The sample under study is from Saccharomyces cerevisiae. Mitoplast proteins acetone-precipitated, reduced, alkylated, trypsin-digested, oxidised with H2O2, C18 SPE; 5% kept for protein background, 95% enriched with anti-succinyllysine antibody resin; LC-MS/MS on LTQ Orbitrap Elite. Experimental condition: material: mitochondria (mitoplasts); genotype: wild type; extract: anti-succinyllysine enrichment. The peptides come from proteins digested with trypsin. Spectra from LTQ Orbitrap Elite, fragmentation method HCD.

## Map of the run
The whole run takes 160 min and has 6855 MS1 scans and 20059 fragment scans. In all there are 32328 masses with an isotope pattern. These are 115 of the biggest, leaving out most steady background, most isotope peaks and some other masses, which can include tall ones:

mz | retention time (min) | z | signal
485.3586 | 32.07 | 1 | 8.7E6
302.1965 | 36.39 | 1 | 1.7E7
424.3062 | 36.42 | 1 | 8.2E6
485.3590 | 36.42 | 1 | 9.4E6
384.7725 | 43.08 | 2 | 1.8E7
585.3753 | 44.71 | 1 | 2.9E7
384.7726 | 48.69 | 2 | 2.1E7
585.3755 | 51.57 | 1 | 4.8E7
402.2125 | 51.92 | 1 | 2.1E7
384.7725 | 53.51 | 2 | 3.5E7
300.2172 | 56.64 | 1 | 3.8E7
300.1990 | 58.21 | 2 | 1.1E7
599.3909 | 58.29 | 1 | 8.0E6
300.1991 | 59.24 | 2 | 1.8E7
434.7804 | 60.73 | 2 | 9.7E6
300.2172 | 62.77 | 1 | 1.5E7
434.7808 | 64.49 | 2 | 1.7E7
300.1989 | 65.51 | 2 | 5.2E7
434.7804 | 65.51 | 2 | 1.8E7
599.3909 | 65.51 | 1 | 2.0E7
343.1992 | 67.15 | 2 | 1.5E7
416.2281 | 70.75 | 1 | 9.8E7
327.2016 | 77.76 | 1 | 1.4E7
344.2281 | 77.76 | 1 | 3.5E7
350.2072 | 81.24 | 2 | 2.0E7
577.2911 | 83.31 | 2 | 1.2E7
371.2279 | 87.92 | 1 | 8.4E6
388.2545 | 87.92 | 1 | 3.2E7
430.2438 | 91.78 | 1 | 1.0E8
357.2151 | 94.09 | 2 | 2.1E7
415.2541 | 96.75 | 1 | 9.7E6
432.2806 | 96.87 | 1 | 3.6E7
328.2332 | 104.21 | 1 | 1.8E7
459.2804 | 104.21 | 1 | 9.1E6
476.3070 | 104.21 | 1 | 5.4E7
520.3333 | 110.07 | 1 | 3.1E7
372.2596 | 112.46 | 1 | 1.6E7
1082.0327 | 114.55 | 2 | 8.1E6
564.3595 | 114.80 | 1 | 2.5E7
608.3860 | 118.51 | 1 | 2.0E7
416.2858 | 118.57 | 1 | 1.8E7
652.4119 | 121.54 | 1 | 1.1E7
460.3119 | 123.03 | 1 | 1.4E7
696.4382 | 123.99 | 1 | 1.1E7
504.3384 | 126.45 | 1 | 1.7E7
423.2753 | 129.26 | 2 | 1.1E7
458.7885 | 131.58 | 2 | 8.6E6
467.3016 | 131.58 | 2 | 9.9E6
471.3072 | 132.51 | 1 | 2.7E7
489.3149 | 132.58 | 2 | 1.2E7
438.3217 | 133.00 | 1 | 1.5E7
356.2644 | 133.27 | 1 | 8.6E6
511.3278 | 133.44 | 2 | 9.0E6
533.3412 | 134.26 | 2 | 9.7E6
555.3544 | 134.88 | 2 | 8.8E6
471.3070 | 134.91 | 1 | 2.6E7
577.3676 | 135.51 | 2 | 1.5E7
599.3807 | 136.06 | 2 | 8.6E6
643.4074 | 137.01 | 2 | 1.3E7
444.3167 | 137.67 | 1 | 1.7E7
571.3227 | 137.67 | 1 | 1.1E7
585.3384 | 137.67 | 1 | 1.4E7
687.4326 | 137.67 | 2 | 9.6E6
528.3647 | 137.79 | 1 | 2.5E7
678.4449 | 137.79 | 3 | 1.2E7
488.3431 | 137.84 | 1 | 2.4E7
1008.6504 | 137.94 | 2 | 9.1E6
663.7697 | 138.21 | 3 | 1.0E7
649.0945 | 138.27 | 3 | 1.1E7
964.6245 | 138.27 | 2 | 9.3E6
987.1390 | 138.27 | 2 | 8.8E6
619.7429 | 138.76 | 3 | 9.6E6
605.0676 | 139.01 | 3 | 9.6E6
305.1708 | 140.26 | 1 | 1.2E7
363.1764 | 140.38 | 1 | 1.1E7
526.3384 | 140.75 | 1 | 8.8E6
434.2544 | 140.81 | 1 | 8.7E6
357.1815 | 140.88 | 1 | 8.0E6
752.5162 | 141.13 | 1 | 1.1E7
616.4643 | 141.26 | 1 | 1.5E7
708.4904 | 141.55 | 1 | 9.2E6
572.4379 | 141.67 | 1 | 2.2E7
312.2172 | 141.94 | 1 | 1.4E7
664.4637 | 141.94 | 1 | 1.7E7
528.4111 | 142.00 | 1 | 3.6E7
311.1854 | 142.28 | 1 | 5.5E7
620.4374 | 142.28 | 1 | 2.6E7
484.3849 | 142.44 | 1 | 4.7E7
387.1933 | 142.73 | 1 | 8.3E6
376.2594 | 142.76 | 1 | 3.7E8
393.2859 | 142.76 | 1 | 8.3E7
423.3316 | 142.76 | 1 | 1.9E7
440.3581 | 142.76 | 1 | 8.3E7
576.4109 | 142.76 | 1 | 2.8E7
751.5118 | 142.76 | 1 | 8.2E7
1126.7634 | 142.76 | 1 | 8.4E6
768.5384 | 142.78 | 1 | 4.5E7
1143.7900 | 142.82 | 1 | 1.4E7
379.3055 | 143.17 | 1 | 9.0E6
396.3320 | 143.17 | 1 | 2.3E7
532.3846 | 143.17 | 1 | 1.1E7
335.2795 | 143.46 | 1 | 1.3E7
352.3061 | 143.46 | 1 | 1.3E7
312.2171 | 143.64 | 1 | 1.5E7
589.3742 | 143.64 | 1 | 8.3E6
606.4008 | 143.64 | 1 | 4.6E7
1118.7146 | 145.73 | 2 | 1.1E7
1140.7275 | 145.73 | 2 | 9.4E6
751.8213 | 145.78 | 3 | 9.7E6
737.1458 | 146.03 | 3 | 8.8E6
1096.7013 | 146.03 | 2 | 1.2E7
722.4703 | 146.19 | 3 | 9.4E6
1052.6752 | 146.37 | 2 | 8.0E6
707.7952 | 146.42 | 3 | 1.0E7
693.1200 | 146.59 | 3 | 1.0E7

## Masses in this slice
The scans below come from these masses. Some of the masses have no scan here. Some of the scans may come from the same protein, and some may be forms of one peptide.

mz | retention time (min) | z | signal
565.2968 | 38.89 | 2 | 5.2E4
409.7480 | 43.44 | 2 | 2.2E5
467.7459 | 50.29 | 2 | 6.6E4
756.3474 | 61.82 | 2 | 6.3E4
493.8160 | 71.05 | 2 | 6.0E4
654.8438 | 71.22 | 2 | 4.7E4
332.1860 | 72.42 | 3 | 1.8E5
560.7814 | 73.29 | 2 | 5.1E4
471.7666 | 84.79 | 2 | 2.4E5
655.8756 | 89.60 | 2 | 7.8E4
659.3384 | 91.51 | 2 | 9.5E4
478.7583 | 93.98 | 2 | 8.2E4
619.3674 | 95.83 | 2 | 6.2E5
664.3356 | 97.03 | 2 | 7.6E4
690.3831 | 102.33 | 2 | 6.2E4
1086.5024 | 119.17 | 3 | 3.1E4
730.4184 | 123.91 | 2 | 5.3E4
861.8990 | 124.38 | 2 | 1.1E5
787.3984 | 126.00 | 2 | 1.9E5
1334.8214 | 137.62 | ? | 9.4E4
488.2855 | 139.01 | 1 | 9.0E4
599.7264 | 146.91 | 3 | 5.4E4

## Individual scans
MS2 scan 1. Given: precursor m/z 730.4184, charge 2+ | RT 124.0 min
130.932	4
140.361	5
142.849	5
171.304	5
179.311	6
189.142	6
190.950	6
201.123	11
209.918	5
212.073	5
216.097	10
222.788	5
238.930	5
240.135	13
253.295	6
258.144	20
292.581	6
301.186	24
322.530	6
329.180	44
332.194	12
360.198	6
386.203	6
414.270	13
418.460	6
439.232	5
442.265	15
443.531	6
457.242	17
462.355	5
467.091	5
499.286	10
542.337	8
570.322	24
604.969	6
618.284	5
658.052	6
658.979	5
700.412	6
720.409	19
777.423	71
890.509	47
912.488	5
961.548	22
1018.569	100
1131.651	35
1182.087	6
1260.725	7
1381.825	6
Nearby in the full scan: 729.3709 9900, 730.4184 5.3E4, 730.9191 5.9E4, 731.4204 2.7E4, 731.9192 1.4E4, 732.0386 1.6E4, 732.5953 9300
Peak labels: 332.194: y3, 720.409: y7, 777.423: y8, 890.509: y9, 961.548: y10, 1018.569: y11, 1131.651: y12, 201.123: b2, 258.144: b3, 329.180: b4, 442.265: b5, 499.286: b6, 570.322: b7, 240.135: b3-H2O, 301.186: a4, 414.270: a5, 216.097: int(SGA)
Sequence: LSGALGAIGGAFLANK
Conf.: secure, 99%

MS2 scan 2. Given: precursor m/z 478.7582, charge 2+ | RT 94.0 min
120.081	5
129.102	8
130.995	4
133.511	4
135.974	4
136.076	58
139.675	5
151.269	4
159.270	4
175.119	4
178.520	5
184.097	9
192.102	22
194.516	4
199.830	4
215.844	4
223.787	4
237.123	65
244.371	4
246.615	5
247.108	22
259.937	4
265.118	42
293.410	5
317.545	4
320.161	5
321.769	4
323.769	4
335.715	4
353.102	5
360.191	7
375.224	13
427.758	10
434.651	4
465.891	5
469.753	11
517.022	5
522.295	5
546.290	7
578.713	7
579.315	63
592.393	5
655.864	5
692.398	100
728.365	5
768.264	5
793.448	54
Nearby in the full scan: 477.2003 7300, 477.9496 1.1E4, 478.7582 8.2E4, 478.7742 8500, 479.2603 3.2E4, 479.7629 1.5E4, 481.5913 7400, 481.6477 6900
Peak labels: 375.224: y2, 522.295: y3, 579.315: y4, 692.398: y5, 793.448: y6, 265.118: b2, 129.102: y1-H2O, 247.108: b2-H2O, 360.191: b3-H2O, 237.123: a2, 469.753: precursor-H2O++, 546.290: int(LGFK[Succinyl]), 120.081: Imm-F, 136.076: Imm-Y
Sequence: YTLGFK[Succinyl]K
Conf.: favoured, 80%
Competing matches: YTLGFKK[Succinyl] (outside chance, 20%)
The doubt is over which residue is modified.

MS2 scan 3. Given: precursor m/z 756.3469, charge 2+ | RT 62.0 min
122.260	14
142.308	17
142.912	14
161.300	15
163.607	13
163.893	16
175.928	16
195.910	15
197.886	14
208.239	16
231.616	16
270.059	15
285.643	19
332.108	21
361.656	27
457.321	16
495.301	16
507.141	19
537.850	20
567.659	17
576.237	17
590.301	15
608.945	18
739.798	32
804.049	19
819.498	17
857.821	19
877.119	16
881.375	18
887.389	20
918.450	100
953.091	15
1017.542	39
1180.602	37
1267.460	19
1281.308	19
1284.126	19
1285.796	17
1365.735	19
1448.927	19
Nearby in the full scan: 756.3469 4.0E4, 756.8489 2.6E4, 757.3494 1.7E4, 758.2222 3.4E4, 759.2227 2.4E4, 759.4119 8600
Peak labels: 918.450: y7, 1180.602: y9, 332.108: b3, 576.237: b5-H2O
Sequence: ESDYVTKQNAEK[Succinyl]
Conf.: uncertain, 45%
Competing matches: ESDYVTK[Succinyl]QNAEK (outside chance, 15%)
The doubt is over which residue is modified.

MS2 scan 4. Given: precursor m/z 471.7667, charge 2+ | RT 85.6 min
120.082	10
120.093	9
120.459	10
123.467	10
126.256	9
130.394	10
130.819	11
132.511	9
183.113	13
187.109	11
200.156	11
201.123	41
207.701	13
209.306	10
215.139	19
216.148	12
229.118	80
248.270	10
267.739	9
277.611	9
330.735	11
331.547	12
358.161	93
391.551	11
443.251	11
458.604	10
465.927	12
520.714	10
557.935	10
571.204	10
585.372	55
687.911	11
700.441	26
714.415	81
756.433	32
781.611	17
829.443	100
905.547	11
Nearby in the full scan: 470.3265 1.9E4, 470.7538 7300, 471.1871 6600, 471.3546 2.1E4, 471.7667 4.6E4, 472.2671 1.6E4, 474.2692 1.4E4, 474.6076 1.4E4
Peak labels: 585.372: y5, 714.415: y6, 829.443: y7, 229.118: b2, 358.161: b3, 201.123: a2
Sequence: LDELPTVR
Conf.: uncertain, 45%

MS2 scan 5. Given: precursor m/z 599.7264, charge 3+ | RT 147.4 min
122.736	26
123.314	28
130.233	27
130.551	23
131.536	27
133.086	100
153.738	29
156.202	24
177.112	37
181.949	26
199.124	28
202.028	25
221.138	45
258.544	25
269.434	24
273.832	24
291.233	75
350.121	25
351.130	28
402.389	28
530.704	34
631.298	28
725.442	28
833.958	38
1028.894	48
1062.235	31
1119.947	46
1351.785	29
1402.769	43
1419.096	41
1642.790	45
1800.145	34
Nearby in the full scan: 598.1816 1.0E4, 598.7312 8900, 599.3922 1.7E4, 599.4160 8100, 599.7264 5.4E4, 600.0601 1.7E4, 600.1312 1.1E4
Peak labels: none made
Sequence: unidentified

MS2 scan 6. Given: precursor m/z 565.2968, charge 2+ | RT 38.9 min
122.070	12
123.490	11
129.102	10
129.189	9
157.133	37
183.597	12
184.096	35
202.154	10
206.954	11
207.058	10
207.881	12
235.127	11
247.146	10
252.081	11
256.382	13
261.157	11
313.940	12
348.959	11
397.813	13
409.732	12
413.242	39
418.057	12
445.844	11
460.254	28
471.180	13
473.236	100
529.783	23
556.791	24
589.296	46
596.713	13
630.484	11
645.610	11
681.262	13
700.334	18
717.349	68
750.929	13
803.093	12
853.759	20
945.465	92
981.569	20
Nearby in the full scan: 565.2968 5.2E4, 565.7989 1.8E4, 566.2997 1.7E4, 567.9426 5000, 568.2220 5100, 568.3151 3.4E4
Peak labels: 261.157: y2, 460.254: y5, 589.296: y6, 717.349: y7, 945.465: y8, 473.236: y8++, 529.783: y9++, 413.242: b3, 129.102: y1-H2O, 700.334: y7-NH3, 157.133: a2, 556.791: precursor-NH3++
Sequence: ALK[Succinyl]QEGAANK
Conf.: secure, 99%

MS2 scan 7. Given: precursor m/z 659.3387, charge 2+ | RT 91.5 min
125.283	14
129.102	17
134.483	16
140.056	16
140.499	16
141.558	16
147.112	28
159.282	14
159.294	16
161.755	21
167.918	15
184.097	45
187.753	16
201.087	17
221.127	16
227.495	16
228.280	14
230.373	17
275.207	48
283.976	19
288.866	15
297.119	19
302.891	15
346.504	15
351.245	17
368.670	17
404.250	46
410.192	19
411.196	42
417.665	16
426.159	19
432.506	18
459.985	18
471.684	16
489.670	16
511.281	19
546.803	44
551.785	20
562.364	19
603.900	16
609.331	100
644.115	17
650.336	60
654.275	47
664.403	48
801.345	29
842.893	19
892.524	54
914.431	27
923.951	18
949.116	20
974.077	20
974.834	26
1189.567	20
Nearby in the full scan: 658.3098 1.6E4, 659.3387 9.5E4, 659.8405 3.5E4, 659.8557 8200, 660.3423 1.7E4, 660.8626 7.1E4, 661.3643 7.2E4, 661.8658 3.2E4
Peak labels: 147.112: y1, 275.207: y2, 404.250: y3, 664.403: y5, 892.524: y6, 511.281: y7++, 546.803: y8++, 297.119: b3, 426.159: b4, 654.275: b5, 801.345: b6, 914.431: b7, 129.102: y1-H2O, 650.336: precursor-H2O++
Sequence: [Gln->pyro-Glu]-QNAEK[Succinyl]FIEKK
Conf.: secure, 99%

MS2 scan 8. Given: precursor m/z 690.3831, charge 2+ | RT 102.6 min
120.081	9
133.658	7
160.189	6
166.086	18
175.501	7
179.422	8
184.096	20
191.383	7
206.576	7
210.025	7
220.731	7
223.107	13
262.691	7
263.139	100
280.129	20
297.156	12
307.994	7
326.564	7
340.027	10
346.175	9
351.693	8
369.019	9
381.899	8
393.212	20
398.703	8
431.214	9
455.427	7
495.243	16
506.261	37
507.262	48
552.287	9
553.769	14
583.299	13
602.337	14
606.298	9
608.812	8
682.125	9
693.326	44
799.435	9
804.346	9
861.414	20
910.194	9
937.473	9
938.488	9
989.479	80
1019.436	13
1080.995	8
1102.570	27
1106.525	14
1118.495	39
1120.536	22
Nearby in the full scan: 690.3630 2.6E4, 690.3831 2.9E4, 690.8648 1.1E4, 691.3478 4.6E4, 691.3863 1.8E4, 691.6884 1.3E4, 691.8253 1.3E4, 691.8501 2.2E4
Peak labels: none made
Sequence: no confident match

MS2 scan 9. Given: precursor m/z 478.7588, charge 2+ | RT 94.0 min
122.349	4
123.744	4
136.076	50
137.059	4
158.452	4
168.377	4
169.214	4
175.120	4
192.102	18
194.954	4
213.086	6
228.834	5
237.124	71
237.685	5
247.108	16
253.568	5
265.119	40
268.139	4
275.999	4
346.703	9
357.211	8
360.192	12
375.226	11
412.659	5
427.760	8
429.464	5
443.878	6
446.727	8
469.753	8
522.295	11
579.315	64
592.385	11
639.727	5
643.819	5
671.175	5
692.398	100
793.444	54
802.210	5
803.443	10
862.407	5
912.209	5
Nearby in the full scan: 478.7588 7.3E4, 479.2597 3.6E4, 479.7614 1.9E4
Peak labels: 375.226: y2, 522.295: y3, 579.315: y4, 692.398: y5, 346.703: y5++, 793.444: y6, 265.119: b2, 247.108: b2-H2O, 360.192: b3-H2O, 237.124: a2, 469.753: precursor-H2O++, 136.076: Imm-Y
Sequence: YTLGFKK[Succinyl]
Conf.: favoured, 75%
Competing matches: YTLGFK[Succinyl]K (outside chance, 25%)
The doubt is over which residue is modified.

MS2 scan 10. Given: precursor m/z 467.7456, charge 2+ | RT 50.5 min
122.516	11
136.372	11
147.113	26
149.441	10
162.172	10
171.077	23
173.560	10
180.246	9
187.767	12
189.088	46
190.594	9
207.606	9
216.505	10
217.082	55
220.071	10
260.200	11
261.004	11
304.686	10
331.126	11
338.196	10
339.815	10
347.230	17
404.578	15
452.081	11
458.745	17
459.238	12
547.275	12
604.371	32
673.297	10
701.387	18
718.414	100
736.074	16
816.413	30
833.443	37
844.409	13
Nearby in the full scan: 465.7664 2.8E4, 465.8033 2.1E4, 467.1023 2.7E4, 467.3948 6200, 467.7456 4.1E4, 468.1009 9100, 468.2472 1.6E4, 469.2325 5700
Peak labels: 147.113: y1, 260.200: y2, 347.230: y3, 604.371: y6, 718.414: y7, 833.443: y8, 217.082: b2, 331.126: b3, 701.387: y7-NH3, 816.413: y8-NH3, 189.088: a2, 458.745: precursor-H2O++, 459.238: precursor-NH3++
Sequence: TDNGSISIK
Conf.: secure, 99%

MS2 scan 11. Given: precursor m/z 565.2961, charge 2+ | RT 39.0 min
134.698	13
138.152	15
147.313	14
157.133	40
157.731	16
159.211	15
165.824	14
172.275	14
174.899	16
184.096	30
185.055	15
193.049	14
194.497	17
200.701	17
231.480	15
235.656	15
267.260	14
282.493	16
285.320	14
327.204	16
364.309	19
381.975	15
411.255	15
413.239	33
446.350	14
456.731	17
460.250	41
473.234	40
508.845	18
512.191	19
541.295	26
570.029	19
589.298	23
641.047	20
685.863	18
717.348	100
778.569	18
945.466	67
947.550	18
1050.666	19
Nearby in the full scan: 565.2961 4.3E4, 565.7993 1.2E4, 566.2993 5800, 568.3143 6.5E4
Same precursor as scan 6 and at about the same time. The peaks in common include scan 6's b3, y5, y6, y7, y8 and y8++.
Peak labels: 460.250: y5, 589.298: y6, 717.348: y7, 945.466: y8, 473.234: y8++, 413.239: b3, 541.295: b4, 157.133: a2
Sequence: ALK[Succinyl]QEGAANK
Conf.: probable, 90%

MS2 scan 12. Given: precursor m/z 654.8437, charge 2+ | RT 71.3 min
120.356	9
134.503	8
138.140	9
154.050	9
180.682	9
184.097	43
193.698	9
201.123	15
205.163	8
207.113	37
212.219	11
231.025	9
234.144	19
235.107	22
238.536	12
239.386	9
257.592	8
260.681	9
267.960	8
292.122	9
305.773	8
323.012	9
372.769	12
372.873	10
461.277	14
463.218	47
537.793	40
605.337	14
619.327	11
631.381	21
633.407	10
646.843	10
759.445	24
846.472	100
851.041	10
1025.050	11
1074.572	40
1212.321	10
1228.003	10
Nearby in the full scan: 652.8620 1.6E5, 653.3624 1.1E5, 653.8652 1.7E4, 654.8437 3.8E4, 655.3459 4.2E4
Peak labels: 234.144: y2, 461.277: y4, 631.381: y6, 759.445: y7, 846.472: y8, 1074.572: y9, 537.793: y9++, 619.327: y10++, 235.107: b2, 463.218: b3, 207.113: a2, 201.123: int(IS)
Sequence: AYK[Succinyl]SQAVNISK
Conf.: secure, 99%

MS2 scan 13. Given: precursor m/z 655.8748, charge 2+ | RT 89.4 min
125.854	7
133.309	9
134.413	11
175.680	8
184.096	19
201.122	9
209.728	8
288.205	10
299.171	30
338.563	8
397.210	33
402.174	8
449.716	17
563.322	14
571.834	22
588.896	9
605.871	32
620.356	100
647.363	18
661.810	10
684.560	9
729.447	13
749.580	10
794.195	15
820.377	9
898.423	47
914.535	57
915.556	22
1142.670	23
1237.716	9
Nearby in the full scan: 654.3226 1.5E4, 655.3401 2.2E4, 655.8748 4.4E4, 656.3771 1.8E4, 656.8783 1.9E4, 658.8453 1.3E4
Peak labels: 288.205: y2, 729.447: y6, 914.535: y8, 1142.670: y9, 571.834: y9++, 620.356: y10++, 397.210: b3, 563.322: y9-NH3++, 647.363: precursor-NH3++
Sequence: APK[Succinyl]GQNTLILR
Conf.: secure, 98%

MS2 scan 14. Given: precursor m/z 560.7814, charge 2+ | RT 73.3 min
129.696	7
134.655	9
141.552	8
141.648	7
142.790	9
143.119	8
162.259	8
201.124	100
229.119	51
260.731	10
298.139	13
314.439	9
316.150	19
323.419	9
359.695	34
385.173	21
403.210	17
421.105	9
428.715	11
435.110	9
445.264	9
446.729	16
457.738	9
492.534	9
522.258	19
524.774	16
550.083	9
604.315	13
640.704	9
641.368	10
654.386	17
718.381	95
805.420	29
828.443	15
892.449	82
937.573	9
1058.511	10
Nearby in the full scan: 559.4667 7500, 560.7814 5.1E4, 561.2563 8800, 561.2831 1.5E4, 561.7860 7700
Peak labels: 522.258: y3, 718.381: y5, 359.695: y5++, 805.420: y6, 403.210: y6++, 892.449: y7, 446.729: y7++, 229.119: b2, 316.150: b3, 654.386: y5-CH4SO, 828.443: y7-CH4SO, 298.139: b3-H2O, 385.173: b4-H2O, 428.715: b8-H2O++, 201.124: a2
Sequence: DLSSPVM[Oxidation]KK[Succinyl]
Conf.: favoured, 75%
Competing matches: DLSSPVM[Oxidation]K[Succinyl]K (outside chance, 25%)
The doubt is over which residue is modified.

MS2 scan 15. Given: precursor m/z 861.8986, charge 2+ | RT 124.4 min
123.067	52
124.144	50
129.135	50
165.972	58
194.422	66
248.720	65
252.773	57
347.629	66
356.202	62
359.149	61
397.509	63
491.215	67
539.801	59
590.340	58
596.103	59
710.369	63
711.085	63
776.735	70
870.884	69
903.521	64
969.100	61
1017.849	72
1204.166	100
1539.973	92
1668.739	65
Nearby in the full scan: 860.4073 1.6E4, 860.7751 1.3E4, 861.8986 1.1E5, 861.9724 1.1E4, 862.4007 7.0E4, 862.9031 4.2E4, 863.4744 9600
Peak labels: none made
Sequence: unidentified

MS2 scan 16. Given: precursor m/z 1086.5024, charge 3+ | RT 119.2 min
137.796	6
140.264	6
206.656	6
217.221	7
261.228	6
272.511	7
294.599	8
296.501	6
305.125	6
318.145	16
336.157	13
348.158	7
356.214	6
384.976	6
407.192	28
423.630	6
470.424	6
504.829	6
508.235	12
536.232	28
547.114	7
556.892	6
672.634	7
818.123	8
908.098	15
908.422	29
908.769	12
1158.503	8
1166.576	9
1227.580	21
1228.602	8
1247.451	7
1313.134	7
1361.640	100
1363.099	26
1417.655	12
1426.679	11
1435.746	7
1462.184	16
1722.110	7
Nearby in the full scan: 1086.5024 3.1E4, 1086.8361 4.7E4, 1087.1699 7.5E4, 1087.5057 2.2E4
Peak labels: 1227.580: y10, 1158.503: y20++, 1313.134: y23++, 1361.640: y24++, 336.157: b3, 407.192: b4, 536.232: b5, 1417.655: y25-NH3++, 318.145: b3-H2O, 348.158: int(FAE)
Sequence: STFAEPPLVDGEGNPINYEPEVYNPDHEK
Conf.: uncertain, 60%

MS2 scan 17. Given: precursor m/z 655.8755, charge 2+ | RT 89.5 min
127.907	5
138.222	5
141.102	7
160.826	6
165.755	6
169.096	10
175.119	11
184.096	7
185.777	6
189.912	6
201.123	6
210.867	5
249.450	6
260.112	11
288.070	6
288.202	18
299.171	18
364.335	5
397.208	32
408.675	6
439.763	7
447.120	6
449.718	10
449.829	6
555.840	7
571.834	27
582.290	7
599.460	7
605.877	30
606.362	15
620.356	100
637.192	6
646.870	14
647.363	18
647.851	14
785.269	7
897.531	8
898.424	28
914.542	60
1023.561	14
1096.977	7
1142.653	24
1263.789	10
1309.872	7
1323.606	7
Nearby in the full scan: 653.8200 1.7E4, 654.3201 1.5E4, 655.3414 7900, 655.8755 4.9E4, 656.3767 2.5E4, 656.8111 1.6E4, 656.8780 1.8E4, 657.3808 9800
The same precursor as scan 13 and at about the same time. Shared peaks include scan 13's b3, y2, y8, y9, y9++ and y10++.
Peak labels: 175.119: y1, 288.202: y2, 914.542: y8, 1142.653: y9, 571.834: y9++, 620.356: y10++, 169.096: b2, 397.208: b3, 582.290: b5, 141.102: a2, 646.870: precursor-H2O++, 647.363: precursor-NH3++
Sequence: APK[Succinyl]GQNTLILR
Conf.: secure, 99%

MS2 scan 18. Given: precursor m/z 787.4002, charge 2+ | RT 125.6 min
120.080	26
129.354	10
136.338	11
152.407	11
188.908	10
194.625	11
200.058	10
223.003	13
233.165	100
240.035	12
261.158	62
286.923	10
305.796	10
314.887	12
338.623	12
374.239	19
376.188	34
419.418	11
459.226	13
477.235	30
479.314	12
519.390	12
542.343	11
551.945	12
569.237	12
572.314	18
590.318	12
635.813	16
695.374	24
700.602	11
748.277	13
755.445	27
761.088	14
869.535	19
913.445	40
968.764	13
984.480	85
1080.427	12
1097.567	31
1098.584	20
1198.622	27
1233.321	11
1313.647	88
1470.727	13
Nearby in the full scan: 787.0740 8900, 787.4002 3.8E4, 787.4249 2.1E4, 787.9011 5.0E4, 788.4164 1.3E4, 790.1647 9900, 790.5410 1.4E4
Peak labels: 374.239: y3, 913.445: y7, 984.480: y8, 1097.567: y9, 1198.622: y10, 261.158: b2, 376.188: b3, 477.235: b4, 590.318: b5, 1313.647: b11, 459.226: b4-H2O, 572.314: b5-H2O, 233.165: a2, 120.080: Imm-F
Sequence: FLDTLANDYFLNK
Conf.: secure, 99%

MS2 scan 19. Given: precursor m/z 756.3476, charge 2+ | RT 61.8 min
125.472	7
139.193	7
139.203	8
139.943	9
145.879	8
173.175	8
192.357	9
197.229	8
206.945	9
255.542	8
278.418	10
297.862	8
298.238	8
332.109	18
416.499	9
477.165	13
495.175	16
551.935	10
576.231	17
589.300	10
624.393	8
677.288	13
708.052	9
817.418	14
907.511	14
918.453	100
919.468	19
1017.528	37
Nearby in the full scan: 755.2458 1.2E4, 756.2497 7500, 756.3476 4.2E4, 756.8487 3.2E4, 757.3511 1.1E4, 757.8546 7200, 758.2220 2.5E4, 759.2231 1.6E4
Peak labels: 589.300: y5, 817.418: y6, 918.453: y7, 1017.528: y8, 332.109: b3, 495.175: b4, 477.165: b4-H2O, 576.231: b5-H2O, 677.288: b6-H2O
Sequence: ESDYVTK[Succinyl]QNAEK
Conf.: probable, 85%

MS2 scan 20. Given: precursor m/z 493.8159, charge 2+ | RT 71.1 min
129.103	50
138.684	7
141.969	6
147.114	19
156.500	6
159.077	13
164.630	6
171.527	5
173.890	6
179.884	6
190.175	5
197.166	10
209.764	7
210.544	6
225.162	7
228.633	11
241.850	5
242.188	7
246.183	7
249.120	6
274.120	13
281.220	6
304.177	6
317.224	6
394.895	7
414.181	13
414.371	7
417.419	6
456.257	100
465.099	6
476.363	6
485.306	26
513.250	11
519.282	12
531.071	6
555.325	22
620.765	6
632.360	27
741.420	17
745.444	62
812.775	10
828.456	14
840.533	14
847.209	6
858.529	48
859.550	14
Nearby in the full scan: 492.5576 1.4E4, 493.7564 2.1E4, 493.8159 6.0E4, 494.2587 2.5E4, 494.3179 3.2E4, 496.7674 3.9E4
Peak labels: 147.114: y1, 246.183: y2, 317.224: y3, 519.282: y5, 632.360: y6, 745.444: y7, 858.529: y8, 242.188: b2, 840.533: b8, 129.103: y1-H2O, 225.162: b2-NH3, 485.306: precursor-NH3++
Sequence: KLILSDAVK
Conf.: secure, 98%

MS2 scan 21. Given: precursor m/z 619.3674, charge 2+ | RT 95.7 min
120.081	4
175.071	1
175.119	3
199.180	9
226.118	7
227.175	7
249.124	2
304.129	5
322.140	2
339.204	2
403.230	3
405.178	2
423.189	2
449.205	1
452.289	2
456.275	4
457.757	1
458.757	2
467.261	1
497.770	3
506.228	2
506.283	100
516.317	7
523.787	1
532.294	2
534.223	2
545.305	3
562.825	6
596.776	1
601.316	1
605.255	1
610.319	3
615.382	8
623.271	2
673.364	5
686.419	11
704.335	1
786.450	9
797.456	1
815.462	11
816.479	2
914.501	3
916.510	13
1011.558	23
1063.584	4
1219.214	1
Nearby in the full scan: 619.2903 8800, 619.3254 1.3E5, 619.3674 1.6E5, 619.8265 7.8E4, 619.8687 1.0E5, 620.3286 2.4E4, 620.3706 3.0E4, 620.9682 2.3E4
Peak labels: 175.119: y1, 403.230: y2, 786.450: y6, 226.118: b2, 339.204: b3, 452.289: b4
Sequence: QPLIKPASK[Succinyl]R
Conf.: favoured, 65%

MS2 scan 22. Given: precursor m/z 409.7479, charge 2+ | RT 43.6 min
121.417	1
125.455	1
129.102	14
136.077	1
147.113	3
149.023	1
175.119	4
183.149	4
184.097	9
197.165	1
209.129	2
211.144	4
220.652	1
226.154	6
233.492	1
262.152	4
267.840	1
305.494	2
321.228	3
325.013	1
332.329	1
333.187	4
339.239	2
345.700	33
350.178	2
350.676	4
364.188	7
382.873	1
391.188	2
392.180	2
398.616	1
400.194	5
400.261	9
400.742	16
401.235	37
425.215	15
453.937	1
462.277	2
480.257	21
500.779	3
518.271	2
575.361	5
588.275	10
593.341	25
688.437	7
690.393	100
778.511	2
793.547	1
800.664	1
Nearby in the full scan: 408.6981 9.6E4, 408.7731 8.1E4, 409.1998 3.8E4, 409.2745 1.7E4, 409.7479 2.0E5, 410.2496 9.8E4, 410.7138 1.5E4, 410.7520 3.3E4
Peak labels: 175.119: y1, 262.152: y2, 333.187: y3, 480.257: y4, 593.341: y5, 690.393: y6, 345.700: y6++, 226.154: b2, 339.239: b3, 209.129: b2-NH3, 321.228: b3-H2O, 400.742: precursor-H2O++, 401.235: precursor-NH3++, 183.149: int(PL-CO), 211.144: int(PL)
Sequence: KPLFASR
Conf.: secure, 99%

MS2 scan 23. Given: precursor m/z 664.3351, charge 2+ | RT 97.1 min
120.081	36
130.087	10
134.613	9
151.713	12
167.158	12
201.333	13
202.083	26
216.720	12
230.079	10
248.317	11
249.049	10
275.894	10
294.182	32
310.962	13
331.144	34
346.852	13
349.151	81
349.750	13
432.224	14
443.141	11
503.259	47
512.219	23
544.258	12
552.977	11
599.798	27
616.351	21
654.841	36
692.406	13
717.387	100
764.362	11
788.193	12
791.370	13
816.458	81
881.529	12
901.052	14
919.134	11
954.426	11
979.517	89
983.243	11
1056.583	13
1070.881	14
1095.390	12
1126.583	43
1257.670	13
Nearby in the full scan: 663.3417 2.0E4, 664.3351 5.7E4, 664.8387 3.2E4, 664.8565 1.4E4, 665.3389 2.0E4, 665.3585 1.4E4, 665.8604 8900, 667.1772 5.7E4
Peak labels: 432.224: y4, 503.259: y5, 616.351: y6, 717.387: y7, 816.458: y8, 979.517: y9, 1126.583: y10, 202.083: b2, 349.151: b3, 512.219: b4, 130.087: y1-NH3, 331.144: b3-H2O, 120.081: Imm-F
Sequence: NSFYVTIAGNNK
Conf.: secure, 99%

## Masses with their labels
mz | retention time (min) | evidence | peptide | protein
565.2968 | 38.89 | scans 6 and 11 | ALK[Succinyl]QEGAANK | RPL18B
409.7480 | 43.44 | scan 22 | KPLFASR | MIA40
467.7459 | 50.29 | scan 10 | TDNGSISIK | MIC19
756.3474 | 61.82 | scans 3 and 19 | ESDYVTK[Succinyl]QNAEK | MIC19
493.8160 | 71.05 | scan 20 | KLILSDAVK | JEN1
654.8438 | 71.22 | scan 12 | AYK[Succinyl]SQAVNISK | RIM2
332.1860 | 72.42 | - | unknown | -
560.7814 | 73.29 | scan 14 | DLSSPVM[Oxidation]KK[Succinyl] (site uncertain) | JEN1
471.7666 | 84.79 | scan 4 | LDELPTVR (only a guess) | MRPL4, if the peptide is right
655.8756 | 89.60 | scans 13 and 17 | APK[Succinyl]GQNTLILR | RPL18B
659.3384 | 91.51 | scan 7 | [Gln->pyro-Glu]-QNAEK[Succinyl]FIEKK | MIC19
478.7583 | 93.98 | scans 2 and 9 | YTLGFK[Succinyl]K (site uncertain) | PPA2
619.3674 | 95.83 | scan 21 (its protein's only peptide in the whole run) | QPLIKPASK[Succinyl]R (uncertain) | RTC5, if the peptide is right (rests on one peptide)
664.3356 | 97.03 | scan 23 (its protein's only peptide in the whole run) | NSFYVTIAGNNK | YIM1 (rests on one peptide)
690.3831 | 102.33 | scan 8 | unknown | -
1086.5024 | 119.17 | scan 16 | STFAEPPLVDGEGNPINYEPEVYNPDHEK (uncertain) | JEN1, if the peptide is right
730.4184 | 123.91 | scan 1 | LSGALGAIGGAFLANK | Conserved protein (A6ZRN2)
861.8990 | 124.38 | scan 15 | unknown | -
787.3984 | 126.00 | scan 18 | FLDTLANDYFLNK | MRPL4
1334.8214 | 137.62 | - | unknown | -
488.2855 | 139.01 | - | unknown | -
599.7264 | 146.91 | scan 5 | unknown | -

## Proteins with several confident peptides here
- Scans 6, 11, 13 and 17: 2 peptides of Large ribosomal subunit protein eL18B (RPL18B, P0CX50). These scans cover residues 70-79 and 131-141 of its 186 residues.
- Scans 7, 10 and 19: 3 peptides of MICOS complex subunit MIC19 (MIC19, P43594). These scans cover residues 39-55 and 132-140 of its 170 residues. Scan 3 may belong here too.
- Scans 14 and 20: 2 peptides of Carboxylic acid transporter protein homolog (JEN1, P36035). These scans cover residues 330-338 and 562-570 of its 616 residues. Scan 16 may belong here too.